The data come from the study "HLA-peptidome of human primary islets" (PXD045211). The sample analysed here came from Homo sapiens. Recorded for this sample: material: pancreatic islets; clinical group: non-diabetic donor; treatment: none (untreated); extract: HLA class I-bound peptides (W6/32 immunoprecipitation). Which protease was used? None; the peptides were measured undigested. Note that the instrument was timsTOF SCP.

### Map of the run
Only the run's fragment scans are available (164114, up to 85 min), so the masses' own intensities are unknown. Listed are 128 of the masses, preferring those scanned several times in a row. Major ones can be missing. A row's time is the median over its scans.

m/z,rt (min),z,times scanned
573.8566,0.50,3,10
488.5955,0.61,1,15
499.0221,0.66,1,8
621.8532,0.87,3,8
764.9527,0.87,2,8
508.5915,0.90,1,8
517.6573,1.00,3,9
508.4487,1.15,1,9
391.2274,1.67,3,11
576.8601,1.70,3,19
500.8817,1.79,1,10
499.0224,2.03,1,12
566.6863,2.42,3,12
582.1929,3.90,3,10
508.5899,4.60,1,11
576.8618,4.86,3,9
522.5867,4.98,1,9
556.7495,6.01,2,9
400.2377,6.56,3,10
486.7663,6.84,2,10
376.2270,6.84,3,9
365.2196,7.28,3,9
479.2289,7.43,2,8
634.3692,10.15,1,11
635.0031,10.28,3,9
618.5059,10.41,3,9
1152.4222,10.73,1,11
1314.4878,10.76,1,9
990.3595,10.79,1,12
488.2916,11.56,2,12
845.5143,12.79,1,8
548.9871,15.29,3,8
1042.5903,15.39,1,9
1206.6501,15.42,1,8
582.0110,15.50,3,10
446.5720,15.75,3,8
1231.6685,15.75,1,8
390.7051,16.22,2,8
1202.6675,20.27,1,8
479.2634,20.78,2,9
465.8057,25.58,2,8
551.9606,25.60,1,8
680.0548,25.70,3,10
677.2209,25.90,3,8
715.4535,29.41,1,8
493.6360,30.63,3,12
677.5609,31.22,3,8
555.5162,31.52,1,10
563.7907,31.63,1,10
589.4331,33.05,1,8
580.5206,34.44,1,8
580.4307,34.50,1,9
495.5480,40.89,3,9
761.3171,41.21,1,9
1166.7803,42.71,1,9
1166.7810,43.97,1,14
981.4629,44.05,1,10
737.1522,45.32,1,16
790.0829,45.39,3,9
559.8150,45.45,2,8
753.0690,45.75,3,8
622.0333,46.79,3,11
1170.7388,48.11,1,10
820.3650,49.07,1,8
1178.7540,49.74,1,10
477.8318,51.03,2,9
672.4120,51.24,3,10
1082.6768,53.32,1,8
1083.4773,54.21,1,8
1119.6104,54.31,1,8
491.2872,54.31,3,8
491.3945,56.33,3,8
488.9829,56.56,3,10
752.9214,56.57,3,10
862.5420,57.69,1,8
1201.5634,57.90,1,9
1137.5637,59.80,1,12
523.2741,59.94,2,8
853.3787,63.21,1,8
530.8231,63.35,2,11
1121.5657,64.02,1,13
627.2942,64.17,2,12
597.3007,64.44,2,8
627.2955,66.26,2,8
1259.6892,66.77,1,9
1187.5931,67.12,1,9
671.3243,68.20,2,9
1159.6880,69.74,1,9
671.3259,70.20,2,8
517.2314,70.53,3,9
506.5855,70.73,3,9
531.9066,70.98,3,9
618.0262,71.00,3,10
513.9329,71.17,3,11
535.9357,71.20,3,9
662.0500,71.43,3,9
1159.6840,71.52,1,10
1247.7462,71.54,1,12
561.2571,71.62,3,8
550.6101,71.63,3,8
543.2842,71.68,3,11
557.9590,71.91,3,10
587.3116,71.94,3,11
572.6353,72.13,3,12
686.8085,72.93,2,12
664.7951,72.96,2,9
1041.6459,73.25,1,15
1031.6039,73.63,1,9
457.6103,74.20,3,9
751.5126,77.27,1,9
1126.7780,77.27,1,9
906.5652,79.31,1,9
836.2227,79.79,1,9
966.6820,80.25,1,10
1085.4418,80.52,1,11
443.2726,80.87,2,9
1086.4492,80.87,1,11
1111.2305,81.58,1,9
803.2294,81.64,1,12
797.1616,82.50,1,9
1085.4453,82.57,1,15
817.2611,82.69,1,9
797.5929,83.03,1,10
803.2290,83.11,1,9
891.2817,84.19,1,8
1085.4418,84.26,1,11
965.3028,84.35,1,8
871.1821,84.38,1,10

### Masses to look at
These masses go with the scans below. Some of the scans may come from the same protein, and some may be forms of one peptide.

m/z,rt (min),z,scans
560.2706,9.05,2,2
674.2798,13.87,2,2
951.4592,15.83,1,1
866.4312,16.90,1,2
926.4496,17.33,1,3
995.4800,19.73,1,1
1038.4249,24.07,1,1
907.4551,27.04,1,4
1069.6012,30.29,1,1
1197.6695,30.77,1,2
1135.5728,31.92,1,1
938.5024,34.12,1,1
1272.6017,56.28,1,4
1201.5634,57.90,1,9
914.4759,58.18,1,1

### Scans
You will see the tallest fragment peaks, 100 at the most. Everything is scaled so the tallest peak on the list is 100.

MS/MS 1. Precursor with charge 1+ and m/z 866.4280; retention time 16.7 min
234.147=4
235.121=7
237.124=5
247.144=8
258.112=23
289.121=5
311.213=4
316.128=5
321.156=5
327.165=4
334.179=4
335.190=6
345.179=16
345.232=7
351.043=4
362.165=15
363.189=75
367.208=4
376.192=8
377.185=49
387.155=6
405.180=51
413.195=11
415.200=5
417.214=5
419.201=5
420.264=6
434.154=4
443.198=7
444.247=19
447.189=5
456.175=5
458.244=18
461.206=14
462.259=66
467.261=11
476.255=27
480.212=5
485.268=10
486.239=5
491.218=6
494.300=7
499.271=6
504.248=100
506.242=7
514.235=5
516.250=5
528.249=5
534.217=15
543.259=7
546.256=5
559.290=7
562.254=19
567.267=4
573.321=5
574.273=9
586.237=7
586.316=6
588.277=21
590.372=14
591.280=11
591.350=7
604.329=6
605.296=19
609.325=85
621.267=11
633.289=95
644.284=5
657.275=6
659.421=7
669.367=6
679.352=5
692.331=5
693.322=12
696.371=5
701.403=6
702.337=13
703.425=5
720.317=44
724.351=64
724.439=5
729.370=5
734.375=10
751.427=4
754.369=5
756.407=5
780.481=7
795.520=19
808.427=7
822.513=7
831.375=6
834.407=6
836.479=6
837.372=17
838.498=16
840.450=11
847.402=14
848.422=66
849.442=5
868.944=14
Interpreted peaks: 234.147 [y2]; 363.189 [y3]; 462.259 [y4]; 609.325 [y5]; 724.351 [y6]; 258.112 [b3]; 405.180 [b4]; 504.248 [b5]; 633.289 [b6]; 720.317 [b7]; 345.179 [y3-18]; 444.247 [y4-18]; 486.239 [b5-18]; 377.185 [a4]; 476.255 [a5]; 605.296 [a6]; 692.331 [a7]; 848.422 [parent-18]; 247.144 [int(FV)]; 376.192 [int(FVE)]; 491.218 [int(DFVE)]
Peptide call: AADFVESK [99%]
Protein: Albumin (ALB, P02768)

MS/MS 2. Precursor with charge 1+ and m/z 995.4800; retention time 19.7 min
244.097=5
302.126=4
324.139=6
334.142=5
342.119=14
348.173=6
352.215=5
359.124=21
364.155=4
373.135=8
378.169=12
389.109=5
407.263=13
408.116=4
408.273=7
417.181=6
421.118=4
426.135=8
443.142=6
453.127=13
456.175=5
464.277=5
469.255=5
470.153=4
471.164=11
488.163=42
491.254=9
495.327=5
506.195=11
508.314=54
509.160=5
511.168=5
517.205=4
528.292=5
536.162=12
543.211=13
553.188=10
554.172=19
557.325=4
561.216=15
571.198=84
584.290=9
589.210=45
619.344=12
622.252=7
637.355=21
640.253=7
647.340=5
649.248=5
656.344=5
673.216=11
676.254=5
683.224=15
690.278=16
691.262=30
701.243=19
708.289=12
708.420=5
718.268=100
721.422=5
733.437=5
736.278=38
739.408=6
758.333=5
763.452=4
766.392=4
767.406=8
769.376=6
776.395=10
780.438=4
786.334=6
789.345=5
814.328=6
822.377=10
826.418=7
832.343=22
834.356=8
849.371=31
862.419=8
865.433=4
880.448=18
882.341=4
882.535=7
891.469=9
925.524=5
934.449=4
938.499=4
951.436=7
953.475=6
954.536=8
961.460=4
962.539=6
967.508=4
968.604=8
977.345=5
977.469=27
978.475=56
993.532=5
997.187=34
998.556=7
Interpreted peaks: 407.263 [y3]; 508.314 [y4]; 637.355 [y5]; 766.392 [y6]; 880.448 [y7]; 359.124 [b3]; 488.163 [b4]; 589.210 [b5]; 736.278 [b6]; 849.371 [b7]; 619.344 [y5-18]; 862.419 [y7-18]; 470.153 [b4-18]; 571.198 [b5-18]; 718.268 [b6-18]; 832.343 [b7-17]; 561.216 [a5]; 708.289 [a6]; 977.469 [parent-18]; 244.097 [int(NE)]; 373.135 [int(NEE)]; 378.169 [int(ETF)]; 491.254 [int(ETFL)]; 408.273 [y3+i]
Peptide call: DNEETFLK [99%]
Protein: Albumin (ALB, P02768)

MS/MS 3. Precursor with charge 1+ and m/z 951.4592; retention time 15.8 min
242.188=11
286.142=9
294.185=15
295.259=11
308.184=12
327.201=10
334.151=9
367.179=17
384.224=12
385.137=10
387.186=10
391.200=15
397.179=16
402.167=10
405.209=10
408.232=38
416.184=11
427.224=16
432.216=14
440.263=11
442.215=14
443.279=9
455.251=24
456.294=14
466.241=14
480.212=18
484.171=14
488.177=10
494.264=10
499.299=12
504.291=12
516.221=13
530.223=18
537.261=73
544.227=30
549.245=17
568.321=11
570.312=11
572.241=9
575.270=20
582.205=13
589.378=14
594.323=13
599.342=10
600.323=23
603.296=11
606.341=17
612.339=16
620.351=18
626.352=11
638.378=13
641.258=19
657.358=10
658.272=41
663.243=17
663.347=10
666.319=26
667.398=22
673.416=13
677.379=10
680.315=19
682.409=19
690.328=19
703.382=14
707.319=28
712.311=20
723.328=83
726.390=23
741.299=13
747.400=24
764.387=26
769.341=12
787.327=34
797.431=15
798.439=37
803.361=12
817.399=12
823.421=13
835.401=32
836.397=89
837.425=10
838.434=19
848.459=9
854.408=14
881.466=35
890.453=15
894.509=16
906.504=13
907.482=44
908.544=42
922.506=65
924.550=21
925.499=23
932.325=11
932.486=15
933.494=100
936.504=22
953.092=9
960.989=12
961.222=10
Interpreted peaks: 294.185 [y2]; 408.232 [y3]; 537.261 [y4]; 666.319 [y5]; 723.328 [y6]; 836.397 [y7]; 286.142 [b3]; 544.227 [b5]; 658.272 [b6]; 397.179 [b4-18]; 641.258 [b6-17]; 787.327 [b7-18]
Peptide call: DLGEENFK [99%]
Protein: Albumin (ALB, P02768)

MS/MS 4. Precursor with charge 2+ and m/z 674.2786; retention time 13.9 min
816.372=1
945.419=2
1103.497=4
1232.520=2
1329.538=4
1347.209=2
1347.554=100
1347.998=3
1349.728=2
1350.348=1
Interpreted peaks: 816.372 [y7]; 945.419 [y8]; 1103.497 [y10]; 1232.520 [y11]; 1347.554 [parent]
Peptide call: DESAENCDKSLH [90%]
Protein: Albumin (ALB, P02768)

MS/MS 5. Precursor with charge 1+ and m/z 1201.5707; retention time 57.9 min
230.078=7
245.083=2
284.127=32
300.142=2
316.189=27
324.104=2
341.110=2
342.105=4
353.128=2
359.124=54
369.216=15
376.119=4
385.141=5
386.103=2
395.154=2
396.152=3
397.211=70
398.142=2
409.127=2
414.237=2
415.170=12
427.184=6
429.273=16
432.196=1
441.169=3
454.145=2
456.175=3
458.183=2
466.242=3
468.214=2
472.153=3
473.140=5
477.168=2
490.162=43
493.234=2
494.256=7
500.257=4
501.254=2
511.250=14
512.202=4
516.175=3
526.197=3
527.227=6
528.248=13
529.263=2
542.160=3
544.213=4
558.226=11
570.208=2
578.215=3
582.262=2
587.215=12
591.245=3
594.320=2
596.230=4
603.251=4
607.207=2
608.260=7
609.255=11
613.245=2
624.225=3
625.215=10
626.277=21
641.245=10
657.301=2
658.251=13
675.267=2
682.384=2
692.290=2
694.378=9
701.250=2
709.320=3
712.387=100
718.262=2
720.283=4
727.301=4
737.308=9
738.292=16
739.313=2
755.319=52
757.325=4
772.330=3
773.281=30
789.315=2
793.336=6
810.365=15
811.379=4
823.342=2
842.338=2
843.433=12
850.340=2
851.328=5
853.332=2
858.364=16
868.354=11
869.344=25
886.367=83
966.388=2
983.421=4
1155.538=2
Interpreted peaks: 316.189 [y3]; 429.273 [y4]; 712.387 [y7]; 843.433 [y8]; 230.078 [b2]; 359.124 [b3]; 490.162 [b4]; 587.215 [b5]; 658.251 [b6]; 773.281 [b7]; 886.367 [b8]; 983.421 [b9]; 694.378 [y7-18]; 868.354 [b8-18]; 869.344 [b8-17]; 966.388 [b9-17]; 858.364 [a8]; 245.083 [int(DE)]; 284.127 [int(PAD)]; 300.142 [int(MPA)]; 376.119 [int(DEM)]; 397.211 [int(PADL)]; 415.170 [int(MPAD)]; 494.256 [int(PADLP)]
Peptide call: NDEMPADLPSL [90%]
Protein: Albumin (ALB, P02768)

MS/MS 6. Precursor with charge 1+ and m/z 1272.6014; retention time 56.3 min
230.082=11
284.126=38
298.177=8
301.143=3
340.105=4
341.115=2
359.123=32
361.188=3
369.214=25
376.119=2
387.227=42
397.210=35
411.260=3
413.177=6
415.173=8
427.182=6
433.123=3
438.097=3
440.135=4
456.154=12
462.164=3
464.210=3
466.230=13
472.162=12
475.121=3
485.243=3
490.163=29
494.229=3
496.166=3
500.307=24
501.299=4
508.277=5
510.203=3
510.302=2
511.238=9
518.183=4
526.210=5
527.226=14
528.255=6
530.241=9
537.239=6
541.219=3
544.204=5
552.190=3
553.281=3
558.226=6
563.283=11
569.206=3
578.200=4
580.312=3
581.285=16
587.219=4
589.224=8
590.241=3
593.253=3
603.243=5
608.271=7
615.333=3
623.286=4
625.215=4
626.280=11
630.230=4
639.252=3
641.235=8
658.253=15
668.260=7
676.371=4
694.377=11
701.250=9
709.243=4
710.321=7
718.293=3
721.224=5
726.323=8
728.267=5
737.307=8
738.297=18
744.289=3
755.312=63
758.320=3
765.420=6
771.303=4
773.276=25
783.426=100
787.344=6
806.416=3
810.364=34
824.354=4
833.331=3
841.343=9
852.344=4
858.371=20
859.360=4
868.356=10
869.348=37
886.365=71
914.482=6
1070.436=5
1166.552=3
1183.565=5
Relative to scan 5, this peptide measures about 71.03 Da heavier. Shared peaks include scan 5's b2, b3, b4, b5, b6, b7 and b8. Shifted by that mass: scan 5's y3 to 387.227 (y4 here), y4 to 500.307 (y5 here), y7 to 783.426 (y8 here), y8 to 914.482 (y9 here).
Interpreted peaks: 387.227 [y4]; 500.307 [y5]; 615.333 [y6]; 783.426 [y8]; 914.482 [y9]; 230.082 [b2]; 359.123 [b3]; 490.163 [b4]; 587.219 [b5]; 658.253 [b6]; 773.276 [b7]; 886.365 [b8]; 1070.436 [b10]; 1183.565 [b11]; 369.214 [y4-18]; 765.420 [y8-18]; 641.235 [b6-17]; 868.356 [b8-18]; 869.348 [b8-17]; 462.164 [a4]; 858.371 [a8]; 284.126 [int(PAD)]; 298.177 [int(LPS)]; 376.119 [int(DEM)]; 397.210 [int(PADL)]; 411.260 [int(LPSL)]; 415.173 [int(MPAD)]; 859.360 [a8+i]
Peptide call: NDEMPADLPSLA [99%]
Protein: Albumin (ALB, P02768)

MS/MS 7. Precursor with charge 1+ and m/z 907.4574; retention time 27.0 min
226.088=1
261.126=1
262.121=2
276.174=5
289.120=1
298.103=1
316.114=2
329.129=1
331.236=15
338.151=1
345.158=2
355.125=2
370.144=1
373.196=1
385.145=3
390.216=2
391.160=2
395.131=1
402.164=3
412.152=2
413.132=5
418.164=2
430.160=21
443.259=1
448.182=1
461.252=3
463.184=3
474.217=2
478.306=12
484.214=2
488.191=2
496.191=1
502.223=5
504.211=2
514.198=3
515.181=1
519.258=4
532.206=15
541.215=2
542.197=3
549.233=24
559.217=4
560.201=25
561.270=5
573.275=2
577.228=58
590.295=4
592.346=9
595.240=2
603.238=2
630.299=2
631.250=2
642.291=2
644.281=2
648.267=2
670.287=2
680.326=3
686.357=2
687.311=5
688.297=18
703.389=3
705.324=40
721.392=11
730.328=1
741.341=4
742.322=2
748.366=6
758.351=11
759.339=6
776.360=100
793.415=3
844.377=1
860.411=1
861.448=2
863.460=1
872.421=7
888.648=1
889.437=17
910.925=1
Interpreted peaks: 331.236 [y3]; 478.306 [y4]; 592.346 [y5]; 721.392 [y6]; 316.114 [b3]; 430.160 [b4]; 577.228 [b5]; 705.324 [b6]; 776.360 [b7]; 703.389 [y6-18]; 412.152 [b4-18]; 413.132 [b4-17]; 559.217 [b5-18]; 560.201 [b5-17]; 687.311 [b6-18]; 688.297 [b6-17]; 758.351 [b7-18]; 759.339 [b7-17]; 402.164 [a4]; 549.233 [a5]; 748.366 [a7]; 889.437 [parent-18]; 262.121 [int(NF)]; 276.174 [int(FK)]; 390.216 [int(NFK)]; 391.160 [int(ENF)]; 461.252 [int(NFKA)]; 519.258 [int(ENFK)]
Peptide call: GEENFKAL [95%]
Protein: Albumin (ALB, P02768)

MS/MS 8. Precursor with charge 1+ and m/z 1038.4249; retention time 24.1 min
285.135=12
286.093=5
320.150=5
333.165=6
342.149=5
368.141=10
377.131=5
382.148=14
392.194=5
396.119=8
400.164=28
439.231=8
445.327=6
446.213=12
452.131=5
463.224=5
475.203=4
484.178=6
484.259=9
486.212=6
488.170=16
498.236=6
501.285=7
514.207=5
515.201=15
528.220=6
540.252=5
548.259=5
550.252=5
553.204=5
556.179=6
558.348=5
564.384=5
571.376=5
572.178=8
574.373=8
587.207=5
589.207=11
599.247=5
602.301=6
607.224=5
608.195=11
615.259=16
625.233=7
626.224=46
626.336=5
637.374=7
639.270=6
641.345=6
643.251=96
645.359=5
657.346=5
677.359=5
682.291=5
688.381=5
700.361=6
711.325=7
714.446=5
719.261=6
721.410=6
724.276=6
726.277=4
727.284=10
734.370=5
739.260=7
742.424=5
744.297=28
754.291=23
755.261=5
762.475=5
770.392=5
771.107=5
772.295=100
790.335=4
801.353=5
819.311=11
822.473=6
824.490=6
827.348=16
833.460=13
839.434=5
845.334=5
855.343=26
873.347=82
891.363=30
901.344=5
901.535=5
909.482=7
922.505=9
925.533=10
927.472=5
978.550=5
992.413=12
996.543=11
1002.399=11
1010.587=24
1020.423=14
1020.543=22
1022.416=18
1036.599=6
Interpreted peaks: 639.270 [y5]; 754.291 [y6]; 891.363 [y7]; 285.135 [b2]; 400.164 [b3]; 514.207 [b4]; 643.251 [b5]; 772.295 [b6]; 873.347 [b7]; 625.233 [b5-18]; 626.224 [b5-17]; 755.261 [b6-17]; 855.343 [b7-18]; 486.212 [a4]; 615.259 [a5]; 744.297 [a6]; 1020.423 [parent-18]; 488.170 [int(DNEE)]
Peptide call: FHDNEETF [99%]
Protein: Albumin (ALB, P02768)

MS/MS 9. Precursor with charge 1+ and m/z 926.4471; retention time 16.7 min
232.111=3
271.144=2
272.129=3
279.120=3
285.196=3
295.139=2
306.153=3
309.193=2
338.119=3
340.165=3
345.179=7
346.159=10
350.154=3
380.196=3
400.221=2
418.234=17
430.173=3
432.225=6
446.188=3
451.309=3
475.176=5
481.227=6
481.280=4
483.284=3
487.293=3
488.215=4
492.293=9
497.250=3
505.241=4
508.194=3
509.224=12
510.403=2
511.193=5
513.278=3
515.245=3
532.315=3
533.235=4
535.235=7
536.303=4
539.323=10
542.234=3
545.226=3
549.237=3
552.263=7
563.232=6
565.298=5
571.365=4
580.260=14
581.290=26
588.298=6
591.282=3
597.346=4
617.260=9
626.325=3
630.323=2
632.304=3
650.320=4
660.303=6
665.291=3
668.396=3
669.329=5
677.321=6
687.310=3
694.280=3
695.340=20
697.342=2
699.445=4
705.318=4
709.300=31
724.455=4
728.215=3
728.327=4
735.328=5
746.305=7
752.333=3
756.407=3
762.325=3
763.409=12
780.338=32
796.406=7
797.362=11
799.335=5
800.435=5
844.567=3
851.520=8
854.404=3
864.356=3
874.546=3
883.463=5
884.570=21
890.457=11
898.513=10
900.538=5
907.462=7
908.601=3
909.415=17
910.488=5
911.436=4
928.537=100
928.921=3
Interpreted peaks: 418.234 [y4]; 581.290 [y5]; 695.340 [y6]; 232.111 [b2]; 346.159 [b3]; 509.224 [b4]; 580.260 [b5]; 709.300 [b6]; 780.338 [b7]; 400.221 [y4-18]; 677.321 [y6-18]; 563.232 [b5-17]; 762.325 [b7-18]; 481.227 [a4]; 552.263 [a5]; 909.415 [parent-17]; 272.129 [int(AEA)]
Peptide call: CKNYAEAK [95%]
Protein: Albumin (ALB, P02768)

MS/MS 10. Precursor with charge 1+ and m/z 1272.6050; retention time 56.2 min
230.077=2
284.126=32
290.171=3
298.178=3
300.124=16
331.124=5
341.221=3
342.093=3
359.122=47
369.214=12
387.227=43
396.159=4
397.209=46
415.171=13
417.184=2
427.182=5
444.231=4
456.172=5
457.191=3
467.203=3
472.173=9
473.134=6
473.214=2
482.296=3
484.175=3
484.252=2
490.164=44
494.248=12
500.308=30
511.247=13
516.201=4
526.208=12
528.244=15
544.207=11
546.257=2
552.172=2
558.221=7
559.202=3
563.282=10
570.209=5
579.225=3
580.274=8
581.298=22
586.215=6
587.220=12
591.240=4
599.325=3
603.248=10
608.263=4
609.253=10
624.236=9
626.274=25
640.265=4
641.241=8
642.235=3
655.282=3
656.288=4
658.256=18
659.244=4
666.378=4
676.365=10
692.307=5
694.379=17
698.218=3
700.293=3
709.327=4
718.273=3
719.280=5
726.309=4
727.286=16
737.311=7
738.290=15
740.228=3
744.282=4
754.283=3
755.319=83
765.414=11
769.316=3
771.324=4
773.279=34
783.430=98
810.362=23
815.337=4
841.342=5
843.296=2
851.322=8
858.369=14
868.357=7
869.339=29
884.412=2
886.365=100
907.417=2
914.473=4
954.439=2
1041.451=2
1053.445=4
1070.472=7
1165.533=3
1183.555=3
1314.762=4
The same precursor as scan 6 and at about the same time. Shared peaks include scan 6's b6, b7, b8, b11, y4, y5, y8 and y9.
Interpreted peaks: 290.171 [y3]; 387.227 [y4]; 500.308 [y5]; 783.430 [y8]; 914.473 [y9]; 230.077 [b2]; 359.122 [b3]; 490.164 [b4]; 587.220 [b5]; 658.256 [b6]; 773.279 [b7]; 886.365 [b8]; 1070.472 [b10]; 1183.555 [b11]; 369.214 [y4-18]; 765.414 [y8-18]; 641.241 [b6-17]; 868.357 [b8-18]; 869.339 [b8-17]; 1053.445 [b10-17]; 1165.533 [b11-18]; 331.124 [a3]; 858.369 [a8]; 284.126 [int(PAD)]; 298.178 [int(LPS)]; 397.209 [int(PADL)]; 415.171 [int(MPAD)]; 581.298 [int(PADLPS)]; 642.235 [b6-17+i]
Peptide call: NDEMPADLPSLA [99%]
Protein: Albumin (ALB, P02768)

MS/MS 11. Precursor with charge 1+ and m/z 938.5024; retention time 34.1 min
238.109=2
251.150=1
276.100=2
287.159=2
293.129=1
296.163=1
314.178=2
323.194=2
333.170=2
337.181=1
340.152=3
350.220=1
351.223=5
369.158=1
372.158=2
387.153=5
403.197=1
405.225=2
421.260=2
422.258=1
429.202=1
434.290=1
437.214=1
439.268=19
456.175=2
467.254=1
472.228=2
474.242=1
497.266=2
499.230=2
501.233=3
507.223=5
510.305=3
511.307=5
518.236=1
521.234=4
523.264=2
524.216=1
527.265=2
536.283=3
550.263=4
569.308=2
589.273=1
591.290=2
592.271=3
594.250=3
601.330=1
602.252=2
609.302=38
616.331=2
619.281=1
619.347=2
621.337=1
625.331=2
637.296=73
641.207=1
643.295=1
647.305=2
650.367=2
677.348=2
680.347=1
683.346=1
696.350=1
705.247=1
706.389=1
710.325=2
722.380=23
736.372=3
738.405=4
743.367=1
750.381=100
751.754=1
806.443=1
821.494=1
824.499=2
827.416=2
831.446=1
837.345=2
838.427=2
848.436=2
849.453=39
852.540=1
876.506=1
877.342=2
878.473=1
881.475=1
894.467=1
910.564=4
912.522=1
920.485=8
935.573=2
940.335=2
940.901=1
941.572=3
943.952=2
Interpreted peaks: 439.268 [y4]; 510.305 [y5]; 625.331 [y6]; 738.405 [y7]; 314.178 [b3]; 429.202 [b4]; 637.296 [b6]; 750.381 [b7]; 849.453 [b8]; 421.260 [y4-18]; 619.281 [b6-18]; 831.446 [b8-18]; 609.302 [a6]; 722.380 [a7]; 920.485 [parent-18]; 251.150 [int(HL)]; 350.220 [int(HLV)]; 437.214 [int(IDAH)]; 422.258 [y4-18+i]
Peptide call: AEIDAHLVA [99%]
Protein: Proteasome subunit alpha type-6 (PSMA6, P60900)

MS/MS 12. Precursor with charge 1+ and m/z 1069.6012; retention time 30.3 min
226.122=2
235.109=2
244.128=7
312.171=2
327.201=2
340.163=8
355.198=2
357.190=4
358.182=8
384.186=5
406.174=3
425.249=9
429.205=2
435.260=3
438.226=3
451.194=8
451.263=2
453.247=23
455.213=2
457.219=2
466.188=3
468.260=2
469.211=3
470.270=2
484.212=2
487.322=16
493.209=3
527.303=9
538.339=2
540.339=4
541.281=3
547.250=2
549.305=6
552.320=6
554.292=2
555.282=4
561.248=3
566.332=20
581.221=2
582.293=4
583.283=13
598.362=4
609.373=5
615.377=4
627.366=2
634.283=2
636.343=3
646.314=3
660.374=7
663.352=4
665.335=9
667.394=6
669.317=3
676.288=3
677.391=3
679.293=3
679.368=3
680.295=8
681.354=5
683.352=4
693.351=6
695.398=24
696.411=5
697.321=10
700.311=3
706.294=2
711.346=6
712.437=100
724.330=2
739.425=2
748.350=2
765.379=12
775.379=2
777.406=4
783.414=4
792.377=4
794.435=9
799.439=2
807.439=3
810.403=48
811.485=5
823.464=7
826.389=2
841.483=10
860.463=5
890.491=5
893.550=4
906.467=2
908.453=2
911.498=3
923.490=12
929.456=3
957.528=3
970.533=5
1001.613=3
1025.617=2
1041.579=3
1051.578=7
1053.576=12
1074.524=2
Interpreted peaks: 487.322 [y4]; 615.377 [y5]; 712.437 [y6]; 841.483 [y7]; 970.533 [y8]; 455.213 [b4]; 583.283 [b5]; 697.321 [b6]; 810.403 [b7]; 923.490 [b8]; 598.362 [y5-17]; 695.398 [y6-17]; 823.464 [y7-18]; 679.293 [b6-18]; 680.295 [b6-17]; 792.377 [b7-18]; 906.467 [b8-17]; 555.282 [a5]; 669.317 [a6]; 1051.578 [parent-18]; 226.122 [int(PQ)]; 340.163 [int(PQN)]; 453.247 [int(PQNL)]; 469.211 [int(EPQN)]; 484.212 [int(EEPQ)]; 566.332 [int(PQNLI)]; 696.411 [y6-17+i]
Peptide call: VEEPQNLIK [99%]
Protein: Albumin (ALB, P02768)

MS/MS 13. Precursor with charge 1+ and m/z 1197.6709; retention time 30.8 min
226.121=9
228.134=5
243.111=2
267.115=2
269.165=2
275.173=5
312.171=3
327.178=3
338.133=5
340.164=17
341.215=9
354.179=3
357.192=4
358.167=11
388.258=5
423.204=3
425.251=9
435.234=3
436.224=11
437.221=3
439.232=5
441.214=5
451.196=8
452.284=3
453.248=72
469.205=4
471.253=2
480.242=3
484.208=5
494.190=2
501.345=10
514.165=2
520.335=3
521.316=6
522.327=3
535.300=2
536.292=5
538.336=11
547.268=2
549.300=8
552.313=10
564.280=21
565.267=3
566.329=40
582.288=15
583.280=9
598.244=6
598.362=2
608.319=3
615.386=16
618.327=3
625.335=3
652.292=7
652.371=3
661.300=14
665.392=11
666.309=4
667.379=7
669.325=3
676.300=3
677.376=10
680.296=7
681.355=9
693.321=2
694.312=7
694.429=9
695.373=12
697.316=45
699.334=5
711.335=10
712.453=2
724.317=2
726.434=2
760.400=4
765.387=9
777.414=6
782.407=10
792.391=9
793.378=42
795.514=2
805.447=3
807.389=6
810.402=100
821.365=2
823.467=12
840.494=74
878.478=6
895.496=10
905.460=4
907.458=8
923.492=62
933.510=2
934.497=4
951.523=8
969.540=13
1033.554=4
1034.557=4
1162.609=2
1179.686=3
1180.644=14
Against scan 12, the neutral mass is about 128.07 Da heavier. The peaks in common include that scan's b5, b6, b7 and b8. Shifted by that mass: scan 12's y4 to 615.386 (y5 here), y6 to 840.494 (y7 here), y7 to 969.540 (y8 here).
Interpreted peaks: 275.173 [y2]; 388.258 [y3]; 501.345 [y4]; 615.386 [y5]; 840.494 [y7]; 969.540 [y8]; 358.167 [b3]; 583.280 [b5]; 697.316 [b6]; 810.402 [b7]; 923.492 [b8]; 598.362 [y5-17]; 726.434 [y6-17]; 823.467 [y7-17]; 951.523 [y8-18]; 565.267 [b5-18]; 680.296 [b6-17]; 792.391 [b7-18]; 793.378 [b7-17]; 905.460 [b8-18]; 1033.554 [b9-18]; 1034.557 [b9-17]; 669.325 [a6]; 782.407 [a7]; 895.496 [a8]; 1180.644 [parent-17]; 226.121 [int(PQ)]; 228.134 [int(NL)]; 243.111 [int(QN)]; 340.164 [int(PQN)]; 341.215 [int(NLI)]; 453.248 [int(PQNL)]; 469.205 [int(EPQN)]; 484.208 [int(EEPQ)]; 566.329 [int(PQNLI)]; 694.429 [int(PQNLIK)]
Peptide call: VEEPQNLIKQ [99%]
Protein: Albumin (ALB, P02768)

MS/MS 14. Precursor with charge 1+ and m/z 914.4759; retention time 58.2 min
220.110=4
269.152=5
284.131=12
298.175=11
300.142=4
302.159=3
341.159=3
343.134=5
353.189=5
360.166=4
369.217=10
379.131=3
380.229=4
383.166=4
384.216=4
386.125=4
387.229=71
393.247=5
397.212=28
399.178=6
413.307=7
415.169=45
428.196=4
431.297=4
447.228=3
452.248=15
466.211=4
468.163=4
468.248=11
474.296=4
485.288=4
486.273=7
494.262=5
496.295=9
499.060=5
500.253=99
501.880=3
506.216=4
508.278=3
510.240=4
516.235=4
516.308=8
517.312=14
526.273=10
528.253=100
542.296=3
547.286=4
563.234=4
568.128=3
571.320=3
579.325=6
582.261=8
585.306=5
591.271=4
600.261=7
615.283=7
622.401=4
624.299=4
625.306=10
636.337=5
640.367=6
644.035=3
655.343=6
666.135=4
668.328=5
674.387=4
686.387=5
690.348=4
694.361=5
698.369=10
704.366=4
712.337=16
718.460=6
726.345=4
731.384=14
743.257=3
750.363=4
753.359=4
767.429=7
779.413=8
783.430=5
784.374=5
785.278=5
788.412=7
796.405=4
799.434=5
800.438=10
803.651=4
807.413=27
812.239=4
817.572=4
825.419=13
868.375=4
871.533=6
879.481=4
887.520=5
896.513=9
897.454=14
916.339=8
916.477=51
Compared with scan 6, the neutral mass is about 358.13 Da lighter. Recurring here: that scan's y4 and y8. Shifted by that mass: that scan's b8 to 528.253 (b5 here).
Interpreted peaks: 387.229 [y4]; 686.387 [y7]; 783.430 [y8]; 300.142 [b3]; 415.169 [b4]; 528.253 [b5]; 625.306 [b6]; 712.337 [b7]; 825.419 [b8]; 369.217 [y4-18]; 510.240 [b5-18]; 807.413 [b8-18]; 500.253 [a5]; 897.454 [parent-17]; 284.131 [int(PAD)]; 298.175 [int(LPS)]; 397.212 [int(PADL)]; 494.262 [int(PADLP)]
Peptide call: MPADLPSLA [99%]
Protein: Albumin (ALB, P02768)

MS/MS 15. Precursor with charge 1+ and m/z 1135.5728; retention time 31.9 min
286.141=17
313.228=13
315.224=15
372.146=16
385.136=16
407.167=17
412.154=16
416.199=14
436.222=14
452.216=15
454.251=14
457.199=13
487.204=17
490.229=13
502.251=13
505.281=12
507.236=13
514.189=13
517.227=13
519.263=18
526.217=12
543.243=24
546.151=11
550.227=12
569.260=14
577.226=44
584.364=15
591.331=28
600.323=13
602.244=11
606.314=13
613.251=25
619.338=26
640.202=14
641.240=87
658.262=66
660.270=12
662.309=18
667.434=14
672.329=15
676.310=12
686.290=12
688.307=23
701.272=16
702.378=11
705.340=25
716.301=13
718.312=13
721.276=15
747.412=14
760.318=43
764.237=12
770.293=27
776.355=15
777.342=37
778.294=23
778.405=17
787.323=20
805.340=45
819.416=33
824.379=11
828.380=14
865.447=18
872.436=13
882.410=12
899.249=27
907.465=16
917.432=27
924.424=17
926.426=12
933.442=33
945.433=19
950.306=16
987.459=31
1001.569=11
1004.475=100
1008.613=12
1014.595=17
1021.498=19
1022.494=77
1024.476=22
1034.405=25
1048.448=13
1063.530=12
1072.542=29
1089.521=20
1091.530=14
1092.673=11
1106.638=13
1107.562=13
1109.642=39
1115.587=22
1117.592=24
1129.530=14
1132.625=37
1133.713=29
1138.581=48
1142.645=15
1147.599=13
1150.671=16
Relative to scan 7, this peptide measures about 228.12 Da heavier. Shifted by that mass: scan 7's b4 to 658.262 (b6 here), b5 to 805.340 (b7 here), b6 to 933.442 (b8 here), b7 to 1004.475 (b9 here).
Interpreted peaks: 907.465 [y8]; 286.141 [b3]; 658.262 [b6]; 805.340 [b7]; 933.442 [b8]; 1004.475 [b9]; 313.228 [y3-18]; 526.217 [b5-18]; 641.240 [b6-17]; 787.323 [b7-18]; 987.459 [b9-17]; 777.342 [a7]; 519.263 [int(ENFK)]
Peptide call: DLGEENFKAL [98%]
Protein: Albumin (ALB, P02768)

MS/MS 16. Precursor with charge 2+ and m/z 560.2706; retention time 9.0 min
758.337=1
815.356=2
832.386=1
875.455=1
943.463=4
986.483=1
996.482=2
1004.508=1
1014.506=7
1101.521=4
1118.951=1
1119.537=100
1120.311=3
Interpreted peaks: 875.455 [y8]; 1004.508 [y9]; 758.337 [b6]; 815.356 [b7]; 943.463 [b8]; 1014.506 [b9]; 986.483 [y9-18]; 996.482 [b9-18]; 1119.537 [parent]
Peptide call: DELRDEGKAS [99%]
Protein: Albumin (ALB, P02768)

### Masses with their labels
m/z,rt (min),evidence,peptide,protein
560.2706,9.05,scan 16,DELRDEGKAS,ALB
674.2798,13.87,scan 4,DESAENCDKSLH,ALB
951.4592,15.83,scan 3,DLGEENFK,ALB
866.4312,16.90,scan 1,AADFVESK,ALB
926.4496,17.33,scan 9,CKNYAEAK,ALB
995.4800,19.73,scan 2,DNEETFLK,ALB
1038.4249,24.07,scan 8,FHDNEETF,ALB
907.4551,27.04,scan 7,GEENFKAL,ALB
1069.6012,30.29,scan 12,VEEPQNLIK,ALB
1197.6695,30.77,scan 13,VEEPQNLIKQ,ALB
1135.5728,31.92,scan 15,DLGEENFKAL,ALB
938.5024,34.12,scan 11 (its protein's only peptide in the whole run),AEIDAHLVA,PSMA6 (rests on one peptide)
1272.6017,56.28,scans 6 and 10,NDEMPADLPSLA,ALB
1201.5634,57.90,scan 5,NDEMPADLPSL,ALB
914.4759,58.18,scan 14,MPADLPSLA,ALB

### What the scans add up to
- Scans 1, 2, 3, 4, 5, 6, 7, 8, 9, 10, 12, 13, 14, 15 and 16: 14 peptides of Albumin (ALB, P02768). These scans cover residues 37-46, 80-91, 151-160, 207-216, 319-337, 340-347 and 405-414 of its 609 residues.